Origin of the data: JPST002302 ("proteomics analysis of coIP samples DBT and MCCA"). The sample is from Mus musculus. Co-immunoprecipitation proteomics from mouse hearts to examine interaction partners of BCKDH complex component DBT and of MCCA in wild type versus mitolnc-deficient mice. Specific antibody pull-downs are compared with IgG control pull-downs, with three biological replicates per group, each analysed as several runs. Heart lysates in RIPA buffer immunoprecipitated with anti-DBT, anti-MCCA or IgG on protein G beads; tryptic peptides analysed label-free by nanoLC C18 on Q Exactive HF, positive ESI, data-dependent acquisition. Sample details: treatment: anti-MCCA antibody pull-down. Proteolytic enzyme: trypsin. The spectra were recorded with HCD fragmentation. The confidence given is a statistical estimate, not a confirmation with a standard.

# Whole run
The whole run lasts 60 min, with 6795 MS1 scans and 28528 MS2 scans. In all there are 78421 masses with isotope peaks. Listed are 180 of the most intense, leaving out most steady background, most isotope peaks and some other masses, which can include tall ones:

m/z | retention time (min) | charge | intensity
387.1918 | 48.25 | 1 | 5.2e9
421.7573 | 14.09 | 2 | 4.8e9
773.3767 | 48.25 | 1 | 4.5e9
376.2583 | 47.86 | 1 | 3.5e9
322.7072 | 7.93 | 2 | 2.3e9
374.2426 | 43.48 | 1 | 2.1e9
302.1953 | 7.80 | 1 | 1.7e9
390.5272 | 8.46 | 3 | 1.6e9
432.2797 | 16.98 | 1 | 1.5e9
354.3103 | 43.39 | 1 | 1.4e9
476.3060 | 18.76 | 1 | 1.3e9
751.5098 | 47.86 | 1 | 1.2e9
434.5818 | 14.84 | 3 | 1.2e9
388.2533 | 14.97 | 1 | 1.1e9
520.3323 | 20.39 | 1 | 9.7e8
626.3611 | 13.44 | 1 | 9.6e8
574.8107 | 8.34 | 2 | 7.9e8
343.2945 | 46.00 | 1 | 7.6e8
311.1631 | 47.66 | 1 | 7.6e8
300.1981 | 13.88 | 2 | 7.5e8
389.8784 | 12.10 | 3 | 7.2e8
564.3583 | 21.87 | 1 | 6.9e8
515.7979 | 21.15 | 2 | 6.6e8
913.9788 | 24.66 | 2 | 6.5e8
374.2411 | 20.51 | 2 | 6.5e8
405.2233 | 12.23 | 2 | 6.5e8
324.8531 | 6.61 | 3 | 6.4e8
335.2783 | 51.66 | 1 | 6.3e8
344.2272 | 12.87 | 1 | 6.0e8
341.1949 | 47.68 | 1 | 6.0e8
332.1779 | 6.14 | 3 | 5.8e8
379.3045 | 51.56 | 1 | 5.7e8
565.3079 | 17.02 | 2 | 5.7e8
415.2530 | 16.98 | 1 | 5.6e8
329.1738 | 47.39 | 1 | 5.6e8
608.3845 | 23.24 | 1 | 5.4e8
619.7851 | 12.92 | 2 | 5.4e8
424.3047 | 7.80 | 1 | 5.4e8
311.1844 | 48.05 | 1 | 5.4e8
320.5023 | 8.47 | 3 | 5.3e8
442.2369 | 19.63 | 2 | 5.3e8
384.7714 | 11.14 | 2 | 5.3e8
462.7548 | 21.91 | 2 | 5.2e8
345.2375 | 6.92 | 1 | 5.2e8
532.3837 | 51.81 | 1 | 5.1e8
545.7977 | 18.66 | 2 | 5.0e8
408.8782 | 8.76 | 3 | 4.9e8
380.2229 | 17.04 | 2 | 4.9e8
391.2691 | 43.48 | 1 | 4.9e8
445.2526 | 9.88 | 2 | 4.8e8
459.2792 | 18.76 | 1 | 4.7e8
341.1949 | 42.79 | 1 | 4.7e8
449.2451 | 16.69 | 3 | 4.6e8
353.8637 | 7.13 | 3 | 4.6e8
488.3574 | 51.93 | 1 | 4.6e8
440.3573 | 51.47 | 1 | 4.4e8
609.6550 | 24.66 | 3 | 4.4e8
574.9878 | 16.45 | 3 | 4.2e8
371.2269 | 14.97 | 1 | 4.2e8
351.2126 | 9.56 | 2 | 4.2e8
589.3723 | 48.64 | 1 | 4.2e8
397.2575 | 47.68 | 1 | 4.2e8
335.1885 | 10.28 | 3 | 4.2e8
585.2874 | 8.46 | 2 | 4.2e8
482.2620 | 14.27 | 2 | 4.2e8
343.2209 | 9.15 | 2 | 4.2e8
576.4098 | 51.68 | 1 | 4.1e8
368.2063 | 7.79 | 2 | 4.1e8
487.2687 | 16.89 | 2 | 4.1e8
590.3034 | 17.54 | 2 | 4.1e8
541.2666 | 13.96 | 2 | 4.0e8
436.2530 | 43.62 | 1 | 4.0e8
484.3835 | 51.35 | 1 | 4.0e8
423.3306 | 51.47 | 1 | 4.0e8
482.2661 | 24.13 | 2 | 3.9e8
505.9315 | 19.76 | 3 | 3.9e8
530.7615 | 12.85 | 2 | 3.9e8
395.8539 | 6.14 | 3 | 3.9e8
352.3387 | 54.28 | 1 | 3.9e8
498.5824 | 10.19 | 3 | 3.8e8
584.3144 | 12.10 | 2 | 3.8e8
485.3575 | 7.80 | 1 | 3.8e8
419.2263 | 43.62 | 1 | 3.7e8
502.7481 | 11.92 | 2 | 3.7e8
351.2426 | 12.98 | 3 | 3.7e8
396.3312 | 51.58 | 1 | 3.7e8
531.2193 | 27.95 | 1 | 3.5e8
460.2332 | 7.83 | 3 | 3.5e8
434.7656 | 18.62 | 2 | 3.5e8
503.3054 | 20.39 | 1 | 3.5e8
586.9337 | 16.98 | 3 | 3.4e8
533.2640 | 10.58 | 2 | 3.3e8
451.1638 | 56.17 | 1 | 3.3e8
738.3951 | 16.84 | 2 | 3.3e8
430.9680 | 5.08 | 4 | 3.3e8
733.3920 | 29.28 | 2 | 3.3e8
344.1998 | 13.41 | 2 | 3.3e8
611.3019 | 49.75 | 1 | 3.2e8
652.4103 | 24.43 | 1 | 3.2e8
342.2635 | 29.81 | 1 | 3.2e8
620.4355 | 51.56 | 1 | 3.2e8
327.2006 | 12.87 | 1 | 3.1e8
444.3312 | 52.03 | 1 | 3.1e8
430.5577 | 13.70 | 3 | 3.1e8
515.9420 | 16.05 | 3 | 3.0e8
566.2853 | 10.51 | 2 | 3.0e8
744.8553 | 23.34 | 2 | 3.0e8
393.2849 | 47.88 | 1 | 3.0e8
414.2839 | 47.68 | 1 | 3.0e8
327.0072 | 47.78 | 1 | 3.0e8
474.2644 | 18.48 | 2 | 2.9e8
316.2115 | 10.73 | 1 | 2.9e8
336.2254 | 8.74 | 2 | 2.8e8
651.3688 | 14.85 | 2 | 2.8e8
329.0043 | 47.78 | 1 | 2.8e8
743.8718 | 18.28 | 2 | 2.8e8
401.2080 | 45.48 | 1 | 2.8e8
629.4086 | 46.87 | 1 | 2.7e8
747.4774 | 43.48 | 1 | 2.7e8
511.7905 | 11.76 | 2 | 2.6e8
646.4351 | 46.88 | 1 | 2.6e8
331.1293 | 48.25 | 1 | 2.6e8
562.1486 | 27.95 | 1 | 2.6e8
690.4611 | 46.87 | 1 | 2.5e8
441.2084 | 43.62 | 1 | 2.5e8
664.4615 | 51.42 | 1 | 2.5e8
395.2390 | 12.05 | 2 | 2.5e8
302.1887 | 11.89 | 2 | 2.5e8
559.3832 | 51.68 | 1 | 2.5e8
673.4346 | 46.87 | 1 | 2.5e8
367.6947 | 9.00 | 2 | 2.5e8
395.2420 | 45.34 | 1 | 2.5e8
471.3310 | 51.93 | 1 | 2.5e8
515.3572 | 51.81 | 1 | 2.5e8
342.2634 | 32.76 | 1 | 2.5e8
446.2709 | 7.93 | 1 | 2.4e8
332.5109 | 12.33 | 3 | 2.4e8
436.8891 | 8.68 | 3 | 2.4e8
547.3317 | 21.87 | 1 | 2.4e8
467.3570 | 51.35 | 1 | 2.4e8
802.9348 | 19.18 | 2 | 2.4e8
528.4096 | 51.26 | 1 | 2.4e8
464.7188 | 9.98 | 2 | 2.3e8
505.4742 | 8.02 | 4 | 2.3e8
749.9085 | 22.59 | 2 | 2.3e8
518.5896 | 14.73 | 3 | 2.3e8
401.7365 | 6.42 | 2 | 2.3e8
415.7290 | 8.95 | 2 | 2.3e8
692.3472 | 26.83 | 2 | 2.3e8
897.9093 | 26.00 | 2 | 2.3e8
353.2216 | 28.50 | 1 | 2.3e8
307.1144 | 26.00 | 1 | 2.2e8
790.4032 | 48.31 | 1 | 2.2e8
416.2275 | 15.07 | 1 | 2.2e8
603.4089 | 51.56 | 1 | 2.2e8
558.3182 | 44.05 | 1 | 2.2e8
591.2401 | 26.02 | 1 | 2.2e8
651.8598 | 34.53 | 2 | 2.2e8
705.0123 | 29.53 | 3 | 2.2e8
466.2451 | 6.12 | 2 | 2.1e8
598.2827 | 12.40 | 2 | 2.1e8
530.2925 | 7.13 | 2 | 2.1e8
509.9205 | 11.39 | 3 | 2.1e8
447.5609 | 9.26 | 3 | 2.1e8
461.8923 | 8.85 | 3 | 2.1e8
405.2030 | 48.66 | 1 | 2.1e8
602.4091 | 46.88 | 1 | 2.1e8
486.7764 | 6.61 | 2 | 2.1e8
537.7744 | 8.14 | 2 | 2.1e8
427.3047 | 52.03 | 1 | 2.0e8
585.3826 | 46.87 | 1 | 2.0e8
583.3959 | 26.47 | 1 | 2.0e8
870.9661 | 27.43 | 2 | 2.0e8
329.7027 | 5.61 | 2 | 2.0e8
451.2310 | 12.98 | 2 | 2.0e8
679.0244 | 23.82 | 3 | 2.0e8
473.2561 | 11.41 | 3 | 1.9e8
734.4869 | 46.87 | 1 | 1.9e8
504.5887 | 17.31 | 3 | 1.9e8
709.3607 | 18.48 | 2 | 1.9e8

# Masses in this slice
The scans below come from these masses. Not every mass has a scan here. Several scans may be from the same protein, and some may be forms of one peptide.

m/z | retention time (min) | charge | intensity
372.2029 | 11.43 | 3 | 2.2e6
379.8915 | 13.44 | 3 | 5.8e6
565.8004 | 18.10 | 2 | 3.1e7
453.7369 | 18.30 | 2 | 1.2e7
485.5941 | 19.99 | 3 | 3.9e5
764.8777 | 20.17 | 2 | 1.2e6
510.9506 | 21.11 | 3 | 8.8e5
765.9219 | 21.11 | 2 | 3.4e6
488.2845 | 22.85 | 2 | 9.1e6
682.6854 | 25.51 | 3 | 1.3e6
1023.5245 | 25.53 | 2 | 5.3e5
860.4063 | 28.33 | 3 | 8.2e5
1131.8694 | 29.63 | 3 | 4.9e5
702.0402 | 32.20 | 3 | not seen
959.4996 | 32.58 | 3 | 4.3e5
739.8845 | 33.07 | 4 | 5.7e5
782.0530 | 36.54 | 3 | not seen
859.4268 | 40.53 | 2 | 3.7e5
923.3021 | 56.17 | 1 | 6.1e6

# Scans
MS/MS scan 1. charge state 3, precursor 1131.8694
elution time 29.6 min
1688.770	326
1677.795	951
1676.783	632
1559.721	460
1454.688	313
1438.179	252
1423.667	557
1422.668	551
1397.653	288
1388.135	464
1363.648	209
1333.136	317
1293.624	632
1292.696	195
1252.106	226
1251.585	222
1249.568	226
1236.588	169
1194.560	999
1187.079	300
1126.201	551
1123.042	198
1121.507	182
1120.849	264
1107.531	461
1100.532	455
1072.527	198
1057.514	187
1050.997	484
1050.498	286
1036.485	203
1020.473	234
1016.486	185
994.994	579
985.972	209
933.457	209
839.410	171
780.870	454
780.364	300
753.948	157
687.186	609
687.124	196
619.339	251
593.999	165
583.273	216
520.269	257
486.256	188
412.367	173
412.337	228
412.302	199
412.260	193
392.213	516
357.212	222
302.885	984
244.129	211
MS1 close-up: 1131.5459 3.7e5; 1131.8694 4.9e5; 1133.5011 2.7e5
Best candidate: KDIENQYETQITQIEHEVSSSGQEVQSSAK as its M+1 isotope
Match confidence: favoured, 75%
Other possibilities: KDIENQ(+0.98)YETQITQIEHEVSSSGQEVQSSAK, outside chance, 5%
The extra dalton could be deamidation or an isotope peak.
Source protein: Keratin, type I cytoskeletal 9 (KRT9, P35527, Homo sapiens) (or a close relative), a common contaminant, if the peptide is right
Explained peaks (best match):
* 392.213 = y4
* 520.269 = y5
* 619.339 = y6
* 933.457 = y9
* 1107.531 = y11
* 1194.560 = y12
* 1293.624 = y13
* 1422.668 = y14
* 1559.721 = y15
* 780.364 = y15^2+
* 1688.770 = y16
* 1072.527 = y20^2+
* 1251.585 = y23^2+
* 1333.136 = y24^2+
* 244.129 = b2
* 357.212 = b3
* 486.256 = b4
* 1020.473 = b8
* 1121.507 = b9
* 1249.568 = b10
* 985.972 = b16^2+
* 1050.498 = b17^2+
* 1187.079 = b20^2+
* 1388.135 = y25-H2O^2+
* 583.273 = b5-NH3
* 780.870 = y15^2+ M+1
* 1050.997 = b17^2+ M+1
* 1423.667 = y14 M+1

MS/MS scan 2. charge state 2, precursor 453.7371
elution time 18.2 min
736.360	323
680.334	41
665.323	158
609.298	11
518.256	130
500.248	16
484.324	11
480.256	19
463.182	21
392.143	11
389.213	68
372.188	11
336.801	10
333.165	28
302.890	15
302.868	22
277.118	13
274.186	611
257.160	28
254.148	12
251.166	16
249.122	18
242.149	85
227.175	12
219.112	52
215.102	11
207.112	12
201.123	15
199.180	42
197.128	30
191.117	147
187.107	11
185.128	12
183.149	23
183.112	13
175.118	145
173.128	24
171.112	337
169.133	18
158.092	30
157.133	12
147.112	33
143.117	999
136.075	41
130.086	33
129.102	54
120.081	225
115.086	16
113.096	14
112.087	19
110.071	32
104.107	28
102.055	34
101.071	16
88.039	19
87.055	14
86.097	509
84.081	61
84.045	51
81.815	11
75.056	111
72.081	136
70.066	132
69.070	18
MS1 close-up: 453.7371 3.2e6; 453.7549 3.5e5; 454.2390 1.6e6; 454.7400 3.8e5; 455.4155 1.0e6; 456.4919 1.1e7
Best candidate: GIAFEDVR
Match confidence: secure, 99%
Source protein: Medium-chain specific acyl-CoA dehydrogenase, mitochondrial (Acadm, P45952)
Explained peaks:
* 175.118 = y1
* 274.186 = y2
* 665.323 = y5
* 333.165 = y5^2+
* 736.360 = y6
* 171.112 = b2
* 242.149 = b3
* 389.213 = b4
* 518.256 = b5
* 158.092 = y1-NH3
* 257.160 = y2-NH3
* 372.188 = y3-NH3
* 500.248 = b5-H2O
* 143.117 = a2
* 157.133 = internal IA-CO
* 185.128 = internal IA
* 187.107 = internal DV-CO
* 191.117 = internal AF-CO
* 215.102 = internal DV
* 219.112 = internal AF
* 249.122 = internal FE-CO
* 277.118 = internal FE
* 392.143 = internal FED
* 463.182 = internal AFED
* 72.081 = Imm-V
* 84.045 = Imm-E-H2O
* 86.097 = Imm-L/I
* 88.039 = Imm-D
* 102.055 = Imm-E
* 112.087 = Imm-R-NH3
* 120.081 = Imm-F

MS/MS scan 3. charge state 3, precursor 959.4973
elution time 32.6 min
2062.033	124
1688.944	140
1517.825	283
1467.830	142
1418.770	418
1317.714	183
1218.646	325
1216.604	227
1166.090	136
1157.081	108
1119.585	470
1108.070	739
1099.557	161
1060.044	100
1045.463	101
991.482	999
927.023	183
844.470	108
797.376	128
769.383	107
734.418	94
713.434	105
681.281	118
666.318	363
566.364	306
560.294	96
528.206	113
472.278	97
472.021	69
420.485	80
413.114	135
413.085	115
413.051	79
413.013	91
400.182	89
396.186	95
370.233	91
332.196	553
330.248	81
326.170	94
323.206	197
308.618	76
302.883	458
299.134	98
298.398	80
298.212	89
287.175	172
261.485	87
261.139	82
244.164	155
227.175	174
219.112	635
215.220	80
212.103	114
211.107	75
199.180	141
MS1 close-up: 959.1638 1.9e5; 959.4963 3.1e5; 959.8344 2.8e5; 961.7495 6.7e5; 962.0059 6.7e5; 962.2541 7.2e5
Best candidate: FAILTDPNSNDGLVTVVKPIDFETNR as its M+1 isotope
Match confidence: uncertain, 55%
Other possibilities: FAILTDPNSN(+0.98)DGLVTVVKPIDFETNR, outside chance, 15%; FAILTDPN(+0.98)SNDGLVTVVKPIDFETNR, outside chance, 10%
Source protein: Cadherin-2 (Cdh2, P15116), if the peptide is right
Explained peaks (best match):
* 666.318 = y5
* 991.482 = y8
* 1119.585 = y9
* 560.294 = y9^2+
* 1218.646 = y10
* 1317.714 = y11
* 1418.770 = y12
* 1517.825 = y13
* 844.470 = y15^2+
* 1108.070 = y20^2+
* 219.112 = b2
* 332.196 = b3
* 1099.557 = y20-NH3^2+
* 1157.081 = y21-NH3^2+
* 199.180 = internal IL-CO
* 212.103 = internal PN
* 227.175 = internal IL
* 298.212 = internal AIL
* 299.134 = internal PNS
* 326.170 = internal PID
* 400.182 = internal NDGL
* 528.206 = internal PNSND

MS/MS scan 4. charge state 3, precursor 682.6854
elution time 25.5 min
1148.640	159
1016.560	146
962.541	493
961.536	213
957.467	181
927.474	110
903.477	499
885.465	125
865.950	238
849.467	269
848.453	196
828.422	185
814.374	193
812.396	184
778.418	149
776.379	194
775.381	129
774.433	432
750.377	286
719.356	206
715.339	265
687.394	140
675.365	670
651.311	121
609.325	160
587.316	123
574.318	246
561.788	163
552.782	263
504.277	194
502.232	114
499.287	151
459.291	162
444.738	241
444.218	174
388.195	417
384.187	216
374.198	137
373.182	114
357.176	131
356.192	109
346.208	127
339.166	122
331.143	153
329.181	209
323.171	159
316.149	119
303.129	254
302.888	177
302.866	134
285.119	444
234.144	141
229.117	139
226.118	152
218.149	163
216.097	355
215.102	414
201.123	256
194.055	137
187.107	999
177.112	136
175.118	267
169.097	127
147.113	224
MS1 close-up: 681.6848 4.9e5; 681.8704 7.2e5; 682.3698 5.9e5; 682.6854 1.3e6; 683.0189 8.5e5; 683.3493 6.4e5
Best candidate: DVTPPQTAGYIEVTDLQAK
Match confidence: secure, 99%
Source protein: von Willebrand factor A domain-containing protein 8 (Vwa8, Q8CC88)
Explained peaks:
* 147.113 = y1
* 218.149 = y2
* 346.208 = y3
* 459.291 = y4
* 574.318 = y5
* 675.365 = y6
* 774.433 = y7
* 903.477 = y8
* 1016.560 = y9
* 865.950 = y16^2+
* 215.102 = b2
* 316.149 = b3
* 201.123 = y2-NH3
* 329.181 = y3-NH3
* 885.465 = y8-H2O
* 187.107 = a2
* 323.171 = internal PPQ
* 357.176 = internal DLQ
Probable second peptide in the scan: RSEAPPHIFSISDNAYQYM(+15.99)LTDR/4 at m/z 682.58, with y1 175.118, b3 373.182, b4 444.218, y4 504.277, y5 651.311, b7 775.381, y6 814.374

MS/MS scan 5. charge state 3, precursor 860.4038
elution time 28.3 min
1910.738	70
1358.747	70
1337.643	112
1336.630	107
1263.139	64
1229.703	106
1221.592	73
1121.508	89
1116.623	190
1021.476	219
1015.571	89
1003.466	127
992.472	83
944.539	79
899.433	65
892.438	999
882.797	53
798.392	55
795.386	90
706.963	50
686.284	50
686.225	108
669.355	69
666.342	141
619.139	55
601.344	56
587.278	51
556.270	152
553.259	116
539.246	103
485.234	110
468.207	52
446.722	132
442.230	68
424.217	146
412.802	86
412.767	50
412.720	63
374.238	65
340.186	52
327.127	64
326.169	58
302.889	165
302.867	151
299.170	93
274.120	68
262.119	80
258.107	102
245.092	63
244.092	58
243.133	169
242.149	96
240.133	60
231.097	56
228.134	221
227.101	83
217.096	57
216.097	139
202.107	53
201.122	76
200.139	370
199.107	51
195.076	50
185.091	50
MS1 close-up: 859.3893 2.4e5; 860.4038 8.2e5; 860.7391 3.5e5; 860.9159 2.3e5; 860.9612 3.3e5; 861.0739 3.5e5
Best candidate: NLADAAIETNTEDSLEPELENYK
Match confidence: secure, 99%
Source protein: von Willebrand factor A domain-containing protein 8 (Vwa8, Q8CC88)
Explained peaks:
* 424.217 = y3
* 553.259 = y4
* 666.342 = y5
* 795.386 = y6
* 892.438 = y7
* 446.722 = y7^2+
* 1021.476 = y8
* 1221.592 = y10
* 1336.630 = y11
* 228.134 = b2
* 299.170 = b3
* 485.234 = b5
* 556.270 = b6
* 669.355 = b7
* 798.392 = b8
* 899.433 = b9
* 1003.466 = y8-H2O
* 468.207 = b5-NH3
* 539.246 = b6-NH3
* 200.139 = a2
* 199.107 = internal EP-CO
* 201.122 = internal SL
* 216.097 = internal TN
* 227.101 = internal EP
* 231.097 = internal ET
* 243.133 = internal IE
* 244.092 = internal EN
* 258.107 = internal ADA
* 340.186 = internal LEP
* 1337.643 = y11 M+1

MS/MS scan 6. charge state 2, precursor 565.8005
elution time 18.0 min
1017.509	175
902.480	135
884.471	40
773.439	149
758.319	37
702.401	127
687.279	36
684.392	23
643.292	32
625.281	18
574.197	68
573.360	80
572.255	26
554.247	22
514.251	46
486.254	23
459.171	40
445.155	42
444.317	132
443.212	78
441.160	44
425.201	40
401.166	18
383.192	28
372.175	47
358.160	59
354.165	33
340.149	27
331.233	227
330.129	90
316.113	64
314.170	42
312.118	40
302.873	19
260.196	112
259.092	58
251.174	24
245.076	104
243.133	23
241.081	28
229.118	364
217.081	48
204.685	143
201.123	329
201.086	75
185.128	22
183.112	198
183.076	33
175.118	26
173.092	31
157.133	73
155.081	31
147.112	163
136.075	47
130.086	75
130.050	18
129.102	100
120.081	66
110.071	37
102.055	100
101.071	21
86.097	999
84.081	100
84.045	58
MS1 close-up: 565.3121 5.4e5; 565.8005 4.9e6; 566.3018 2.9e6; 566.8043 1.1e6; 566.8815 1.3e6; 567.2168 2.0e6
Best candidate: EELAEAEVIK
Match confidence: probable, 95%
Source protein: Integrator complex subunit 13 (IntS13, Q8QZV7)
Explained peaks:
* 147.112 = y1
* 260.196 = y2
* 259.092 = b2
* 372.175 = b3
* 443.212 = b4
* 572.255 = b5
* 643.292 = b6
* 129.102 = y1-H2O
* 130.086 = y1-NH3
* 241.081 = b2-H2O
* 354.165 = b3-H2O
* 425.201 = b4-H2O
* 554.247 = b5-H2O
* 625.281 = b6-H2O
* 102.055 = a1
* 312.118 = internal EAE-H2O
* 314.170 = internal ELA
* 330.129 = internal EAE
* 401.166 = internal AEAE
* 84.045 = Imm-E-H2O
* 84.081 = Imm-K-NH3
* 86.097 = Imm-L/I

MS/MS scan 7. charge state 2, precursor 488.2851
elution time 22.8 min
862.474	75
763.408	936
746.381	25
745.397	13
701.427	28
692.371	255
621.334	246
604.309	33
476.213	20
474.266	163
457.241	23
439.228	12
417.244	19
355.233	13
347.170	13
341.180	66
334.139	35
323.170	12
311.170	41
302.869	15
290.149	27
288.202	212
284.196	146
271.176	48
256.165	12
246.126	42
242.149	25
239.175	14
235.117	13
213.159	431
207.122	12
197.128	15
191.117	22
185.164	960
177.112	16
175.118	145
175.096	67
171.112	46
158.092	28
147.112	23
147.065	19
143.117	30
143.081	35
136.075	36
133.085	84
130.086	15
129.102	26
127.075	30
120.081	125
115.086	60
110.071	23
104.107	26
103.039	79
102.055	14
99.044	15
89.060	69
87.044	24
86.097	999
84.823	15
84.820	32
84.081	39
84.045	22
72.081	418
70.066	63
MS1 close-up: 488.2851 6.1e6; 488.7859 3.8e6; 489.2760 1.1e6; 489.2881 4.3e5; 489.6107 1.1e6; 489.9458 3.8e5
Best candidate: LVAAFGELR
Match confidence: secure, 99%
Source protein: von Willebrand factor A domain-containing protein 8 (Vwa8, Q8CC88)
Explained peaks:
* 175.118 = y1
* 288.202 = y2
* 417.244 = y3
* 474.266 = y4
* 621.334 = y5
* 311.170 = y5^2+
* 692.371 = y6
* 763.408 = y7
* 862.474 = y8
* 213.159 = b2
* 284.196 = b3
* 355.233 = b4
* 158.092 = y1-NH3
* 271.176 = y2-NH3
* 457.241 = y4-NH3
* 604.309 = y5-NH3
* 745.397 = y7-H2O
* 746.381 = y7-NH3
* 185.164 = a2
* 115.086 = internal AA-CO
* 143.081 = internal AA
* 143.117 = internal VA-CO
* 171.112 = internal VA
* 242.149 = internal VAA
* 290.149 = internal AAF
* 334.139 = internal FGE
* 347.170 = internal AAFG
* 72.081 = Imm-V
* 84.045 = Imm-E-H2O
* 86.097 = Imm-L/I
* 102.055 = Imm-E
* 120.081 = Imm-F

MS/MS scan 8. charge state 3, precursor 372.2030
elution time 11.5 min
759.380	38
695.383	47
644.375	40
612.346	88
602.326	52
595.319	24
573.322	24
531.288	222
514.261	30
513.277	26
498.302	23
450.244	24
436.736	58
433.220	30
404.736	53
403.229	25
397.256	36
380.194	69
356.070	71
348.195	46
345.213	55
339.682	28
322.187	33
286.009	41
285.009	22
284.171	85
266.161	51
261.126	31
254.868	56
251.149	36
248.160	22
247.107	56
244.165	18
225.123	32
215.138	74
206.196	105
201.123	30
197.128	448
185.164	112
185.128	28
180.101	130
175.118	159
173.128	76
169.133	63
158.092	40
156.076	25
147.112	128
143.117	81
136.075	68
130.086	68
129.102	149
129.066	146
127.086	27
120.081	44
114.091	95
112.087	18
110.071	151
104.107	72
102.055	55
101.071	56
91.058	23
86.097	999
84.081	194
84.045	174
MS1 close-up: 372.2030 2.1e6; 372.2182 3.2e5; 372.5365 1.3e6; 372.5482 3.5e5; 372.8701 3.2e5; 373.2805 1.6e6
Best candidate: EILM(+15.99)NTLHK
Match confidence: secure, 99%
Source protein: von Willebrand factor A domain-containing protein 8 (Vwa8, Q8CC88)
Explained peaks:
* 147.112 = y1
* 284.171 = y2
* 397.256 = y3
* 498.302 = y4
* 612.346 = y5
* 759.380 = y6
* 380.194 = y6^2+
* 436.736 = y7^2+
* 129.102 = y1-H2O
* 130.086 = y1-NH3
* 266.161 = y2-H2O
* 595.319 = y5-NH3
* 695.383 = y6-CH4SO
* 348.195 = y6-CH4SO^2+
* 404.736 = y7-CH4SO^2+
* 225.123 = b2-H2O
* 102.055 = a1
* 215.138 = a2
* 84.045 = Imm-E-H2O
* 84.081 = Imm-K-NH3
* 86.097 = Imm-L/I
* 110.071 = Imm-H

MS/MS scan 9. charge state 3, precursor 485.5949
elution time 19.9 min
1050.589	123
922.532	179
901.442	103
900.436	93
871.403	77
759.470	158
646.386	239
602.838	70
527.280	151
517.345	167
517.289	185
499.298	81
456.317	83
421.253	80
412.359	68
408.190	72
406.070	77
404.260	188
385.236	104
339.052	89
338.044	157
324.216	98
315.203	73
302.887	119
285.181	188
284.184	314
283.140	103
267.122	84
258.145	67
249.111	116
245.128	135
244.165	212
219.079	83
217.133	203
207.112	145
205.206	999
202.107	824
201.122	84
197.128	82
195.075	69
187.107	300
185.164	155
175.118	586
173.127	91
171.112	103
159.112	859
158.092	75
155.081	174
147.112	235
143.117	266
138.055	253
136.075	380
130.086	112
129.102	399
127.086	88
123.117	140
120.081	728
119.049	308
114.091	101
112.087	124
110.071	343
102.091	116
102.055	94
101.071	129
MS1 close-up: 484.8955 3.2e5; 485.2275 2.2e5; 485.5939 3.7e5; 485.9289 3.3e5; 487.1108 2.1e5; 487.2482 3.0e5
Best candidate: SVAM(+15.99)QYLELTKR
Match confidence: secure, 99%
Source protein: von Willebrand factor A domain-containing protein 8 (Vwa8, Q8CC88)
Explained peaks:
* 175.118 = y1
* 404.260 = y3
* 517.345 = y4
* 646.386 = y5
* 759.470 = y6
* 922.532 = y7
* 1050.589 = y8
* 187.107 = b2
* 258.145 = b3
* 158.092 = y1-NH3
* 517.289 = y8-NH3^2+
* 159.112 = a2
* 101.071 = Imm-Q
* 102.055 = Imm-E
* 112.087 = Imm-R-NH3
* 136.075 = Imm-Y

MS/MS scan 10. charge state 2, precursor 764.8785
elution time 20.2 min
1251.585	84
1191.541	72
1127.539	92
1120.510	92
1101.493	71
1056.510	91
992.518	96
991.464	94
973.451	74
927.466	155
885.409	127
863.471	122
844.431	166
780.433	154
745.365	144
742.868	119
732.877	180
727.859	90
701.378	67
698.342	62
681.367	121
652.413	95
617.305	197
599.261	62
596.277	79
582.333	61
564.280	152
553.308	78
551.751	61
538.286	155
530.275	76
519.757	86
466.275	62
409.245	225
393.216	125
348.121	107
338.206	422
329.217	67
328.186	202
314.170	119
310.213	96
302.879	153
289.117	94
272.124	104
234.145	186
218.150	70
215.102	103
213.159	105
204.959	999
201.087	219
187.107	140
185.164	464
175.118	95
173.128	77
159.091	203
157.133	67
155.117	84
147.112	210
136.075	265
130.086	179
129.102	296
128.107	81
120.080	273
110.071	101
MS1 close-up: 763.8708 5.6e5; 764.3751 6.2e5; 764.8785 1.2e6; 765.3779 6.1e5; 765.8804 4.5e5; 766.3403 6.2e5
Best candidate: (-17.03)-QLLAEM(+15.99)VQSHM(+15.99)VK
Match confidence: secure, 99%
Source protein: von Willebrand factor A domain-containing protein 8 (Vwa8, Q8CC88)
Explained peaks:
* 147.112 = y1
* 393.216 = y3
* 530.275 = y4
* 617.305 = y5
* 745.365 = y6
* 844.431 = y7
* 991.464 = y8
* 1120.510 = y9
* 1191.541 = y10
* 596.277 = y10^2+
* 338.206 = b3
* 409.245 = b4
* 538.286 = b5
* 129.102 = y1-H2O
* 130.086 = y1-NH3
* 329.217 = y3-CH4SO
* 466.275 = y4-CH4SO
* 553.308 = y5-CH4SO
* 681.367 = y6-CH4SO
* 780.433 = y7-CH4SO
* 927.466 = y8-CH4SO
* 973.451 = y8-H2O
* 1056.510 = y9-CH4SO
* 551.751 = y9-H2O^2+
* 564.280 = y10-CH4SO^2+
* 310.213 = a3
* 732.877 = prec-CH4SO^2+
* 314.170 = internal LAE
* 348.121 = internal AEM(+15.99)
* 110.071 = Imm-H

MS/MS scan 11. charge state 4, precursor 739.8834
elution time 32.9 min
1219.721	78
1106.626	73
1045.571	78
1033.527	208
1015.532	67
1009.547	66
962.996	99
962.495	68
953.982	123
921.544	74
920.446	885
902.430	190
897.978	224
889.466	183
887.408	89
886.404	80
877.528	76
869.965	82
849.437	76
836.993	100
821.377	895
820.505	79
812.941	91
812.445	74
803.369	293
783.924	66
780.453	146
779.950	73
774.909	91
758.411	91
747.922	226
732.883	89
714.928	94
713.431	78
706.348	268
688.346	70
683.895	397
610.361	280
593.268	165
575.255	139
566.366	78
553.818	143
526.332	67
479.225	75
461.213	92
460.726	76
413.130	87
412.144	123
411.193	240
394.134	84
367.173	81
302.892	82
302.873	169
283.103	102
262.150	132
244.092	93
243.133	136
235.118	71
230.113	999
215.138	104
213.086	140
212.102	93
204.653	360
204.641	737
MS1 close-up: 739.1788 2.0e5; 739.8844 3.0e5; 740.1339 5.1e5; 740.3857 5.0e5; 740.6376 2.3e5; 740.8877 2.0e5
Best candidate: (+43.01)-LGEHNINVLEGNEQFIDAANIIKHPK
Match confidence: outside chance, 25%
Source protein: trypsin (Try10, Q792Z1), if the peptide is right
Explained peaks:
* 1106.626 = y10
* 553.818 = y10^2+
* 1219.721 = y11
* 610.361 = y11^2+
* 683.895 = y12^2+
* 747.922 = y13^2+
* 812.445 = y14^2+
* 897.978 = y16^2+
* 962.495 = y17^2+
* 821.377 = b7
* 411.193 = b7^2+
* 920.446 = b8
* 460.726 = b8^2+
* 1033.527 = b9
* 889.466 = y16-NH3^2+
* 953.982 = y17-NH3^2+
* 803.369 = b7-H2O
* 902.430 = b8-H2O
* 1015.532 = b9-H2O
* 215.138 = internal LE-CO
* 235.118 = internal HP
* 243.133 = internal LE
* 244.092 = internal NE
* 812.941 = y14^2+ M+1
* 962.996 = y17^2+ M+1

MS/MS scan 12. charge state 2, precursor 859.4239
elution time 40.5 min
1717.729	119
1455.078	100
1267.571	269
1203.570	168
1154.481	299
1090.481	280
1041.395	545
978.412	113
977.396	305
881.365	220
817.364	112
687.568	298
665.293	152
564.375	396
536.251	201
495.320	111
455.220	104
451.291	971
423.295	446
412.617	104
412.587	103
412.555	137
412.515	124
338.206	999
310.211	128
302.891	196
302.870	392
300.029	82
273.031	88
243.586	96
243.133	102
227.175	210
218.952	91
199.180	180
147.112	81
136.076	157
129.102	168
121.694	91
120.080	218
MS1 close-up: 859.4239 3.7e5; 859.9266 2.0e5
Best candidate: (-17.03)-QLLLLLC(+57.02)SEENM(+15.99)QK
Match confidence: secure, 99%
Source protein: Leucine-rich PPR motif-containing protein, mitochondrial (Lrpprc, Q6PB66)
Explained peaks:
* 147.112 = y1
* 536.251 = y4
* 665.293 = y5
* 881.365 = y7
* 1041.395 = y8
* 1154.481 = y9
* 1267.571 = y10
* 338.206 = b3
* 451.291 = b4
* 564.375 = b5
* 129.102 = y1-H2O
* 817.364 = y7-CH4SO
* 977.396 = y8-CH4SO
* 1090.481 = y9-CH4SO
* 1203.570 = y10-CH4SO
* 310.211 = a3
* 423.295 = a4
* 199.180 = internal LL-CO
* 227.175 = internal LL

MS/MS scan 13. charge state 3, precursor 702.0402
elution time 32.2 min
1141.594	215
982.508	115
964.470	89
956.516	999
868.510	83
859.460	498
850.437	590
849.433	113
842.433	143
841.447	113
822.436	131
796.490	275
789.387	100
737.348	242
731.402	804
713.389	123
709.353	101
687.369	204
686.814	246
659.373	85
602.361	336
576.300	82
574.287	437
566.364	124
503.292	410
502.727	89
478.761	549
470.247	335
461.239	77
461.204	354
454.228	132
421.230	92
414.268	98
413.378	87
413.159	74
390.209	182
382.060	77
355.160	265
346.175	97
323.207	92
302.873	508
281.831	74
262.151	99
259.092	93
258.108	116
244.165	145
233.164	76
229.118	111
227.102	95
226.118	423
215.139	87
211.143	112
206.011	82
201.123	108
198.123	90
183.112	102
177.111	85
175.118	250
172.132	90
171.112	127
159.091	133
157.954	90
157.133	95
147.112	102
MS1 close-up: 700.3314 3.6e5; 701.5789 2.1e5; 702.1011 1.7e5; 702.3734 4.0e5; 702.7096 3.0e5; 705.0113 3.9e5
Best candidate: IPFTDIYIGGAPQEVLQSR
Match confidence: secure, 99%
Source protein: Laminin subunit alpha-4 (Lama4, P97927)
Explained peaks:
* 175.118 = y1
* 262.151 = y2
* 390.209 = y3
* 503.292 = y4
* 602.361 = y5
* 731.402 = y6
* 859.460 = y7
* 956.516 = y8
* 478.761 = y8^2+
* 1141.594 = y11
* 211.143 = b2
* 574.287 = b5
* 687.369 = b6
* 850.437 = b7
* 713.389 = y6-H2O
* 841.447 = y7-H2O
* 842.433 = y7-NH3
* 421.230 = y7-H2O^2+
* 470.247 = y8-NH3^2+
* 659.373 = a6
* 822.436 = a7
* 171.112 = internal IG
* 198.123 = internal PQ-CO
* 201.123 = internal DI-CO
* 226.118 = internal PQ
* 229.118 = internal DI
* 258.108 = internal QE
* 346.175 = internal PFT
* 355.160 = internal PQE
* 454.228 = internal PQEV
* 461.204 = internal PFTD
* 737.348 = internal PFTDIY

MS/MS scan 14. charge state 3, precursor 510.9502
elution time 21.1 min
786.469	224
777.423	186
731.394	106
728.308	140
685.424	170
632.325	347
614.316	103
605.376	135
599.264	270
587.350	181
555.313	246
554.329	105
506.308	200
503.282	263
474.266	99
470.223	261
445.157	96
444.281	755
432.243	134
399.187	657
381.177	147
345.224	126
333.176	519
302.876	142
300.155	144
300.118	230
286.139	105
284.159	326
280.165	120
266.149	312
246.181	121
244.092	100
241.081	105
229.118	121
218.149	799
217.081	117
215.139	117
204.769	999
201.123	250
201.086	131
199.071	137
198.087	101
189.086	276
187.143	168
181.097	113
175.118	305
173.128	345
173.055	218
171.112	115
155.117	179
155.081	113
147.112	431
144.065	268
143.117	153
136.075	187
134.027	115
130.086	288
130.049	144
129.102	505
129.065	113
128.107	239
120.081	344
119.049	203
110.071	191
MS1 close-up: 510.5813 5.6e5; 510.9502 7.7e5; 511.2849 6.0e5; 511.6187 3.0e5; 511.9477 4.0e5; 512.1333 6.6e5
Best candidate: DTTVQSLTLQPTVK
Match confidence: probable, 90%
Source protein: von Willebrand factor A domain-containing protein 8 (Vwa8, Q8CC88)
Explained peaks:
* 147.112 = y1
* 246.181 = y2
* 444.281 = y4
* 685.424 = y6
* 786.469 = y7
* 217.081 = b2
* 129.102 = y1-H2O
* 130.086 = y1-NH3
* 554.329 = y5-H2O
* 555.313 = y5-NH3
* 199.071 = b2-H2O
* 300.118 = b3-H2O
* 399.187 = b4-H2O
* 189.086 = a2

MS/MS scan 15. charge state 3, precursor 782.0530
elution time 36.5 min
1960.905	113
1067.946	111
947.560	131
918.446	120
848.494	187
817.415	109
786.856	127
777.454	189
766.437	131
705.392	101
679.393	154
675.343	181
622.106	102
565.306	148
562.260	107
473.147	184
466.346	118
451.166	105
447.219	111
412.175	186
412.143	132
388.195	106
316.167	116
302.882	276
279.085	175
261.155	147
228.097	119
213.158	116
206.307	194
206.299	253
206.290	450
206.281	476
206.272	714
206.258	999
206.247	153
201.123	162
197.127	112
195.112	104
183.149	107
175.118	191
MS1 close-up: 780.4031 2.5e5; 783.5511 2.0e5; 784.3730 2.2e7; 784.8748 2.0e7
Best candidate: unassigned

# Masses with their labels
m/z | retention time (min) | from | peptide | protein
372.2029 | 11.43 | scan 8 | EILM(+15.99)NTLHK | Vwa8
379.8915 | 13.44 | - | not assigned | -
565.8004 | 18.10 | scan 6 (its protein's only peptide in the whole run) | EELAEAEVIK | IntS13 (rests on one peptide)
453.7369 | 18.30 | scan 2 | GIAFEDVR | Acadm
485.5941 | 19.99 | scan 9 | SVAM(+15.99)QYLELTKR | Vwa8
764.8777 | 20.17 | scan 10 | (-17.03)-QLLAEM(+15.99)VQSHM(+15.99)VK | Vwa8
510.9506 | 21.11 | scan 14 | DTTVQSLTLQPTVK | Vwa8
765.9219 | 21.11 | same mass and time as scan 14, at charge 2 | DTTVQSLTLQPTVK | Vwa8
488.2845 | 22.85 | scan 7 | LVAAFGELR | Vwa8
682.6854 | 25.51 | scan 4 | DVTPPQTAGYIEVTDLQAK | Vwa8
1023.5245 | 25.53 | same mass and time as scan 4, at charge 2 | DVTPPQTAGYIEVTDLQAK | Vwa8
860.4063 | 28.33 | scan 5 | NLADAAIETNTEDSLEPELENYK | Vwa8
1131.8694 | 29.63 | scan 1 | KDIENQYETQITQIEHEVSSSGQEVQSSAK as its M+1 isotope (uncertain) | KRT9 of Homo sapiens (or a close relative), a contaminant, if the peptide is right
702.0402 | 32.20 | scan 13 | IPFTDIYIGGAPQEVLQSR | Lama4
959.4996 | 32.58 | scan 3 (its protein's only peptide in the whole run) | FAILTDPNSNDGLVTVVKPIDFETNR as its M+1 isotope (uncertain) | Cdh2, if the peptide is right (rests on one peptide)
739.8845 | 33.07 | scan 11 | (+43.01)-LGEHNINVLEGNEQFIDAANIIKHPK (only a guess) | Try10, if the peptide is right
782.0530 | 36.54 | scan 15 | not assigned | -
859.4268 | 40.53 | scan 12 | (-17.03)-QLLLLLC(+57.02)SEENM(+15.99)QK | Lrpprc
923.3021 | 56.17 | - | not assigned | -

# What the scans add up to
- Scans 4, 5, 7, 8, 9, 10 and 14: 7 peptides of von Willebrand factor A domain-containing protein 8 (Vwa8, Q8CC88). These scans cover residues 117-128, 428-440, 700-722, 809-822, 954-962, 1013-1021 and 1442-1460 of its 1905 residues.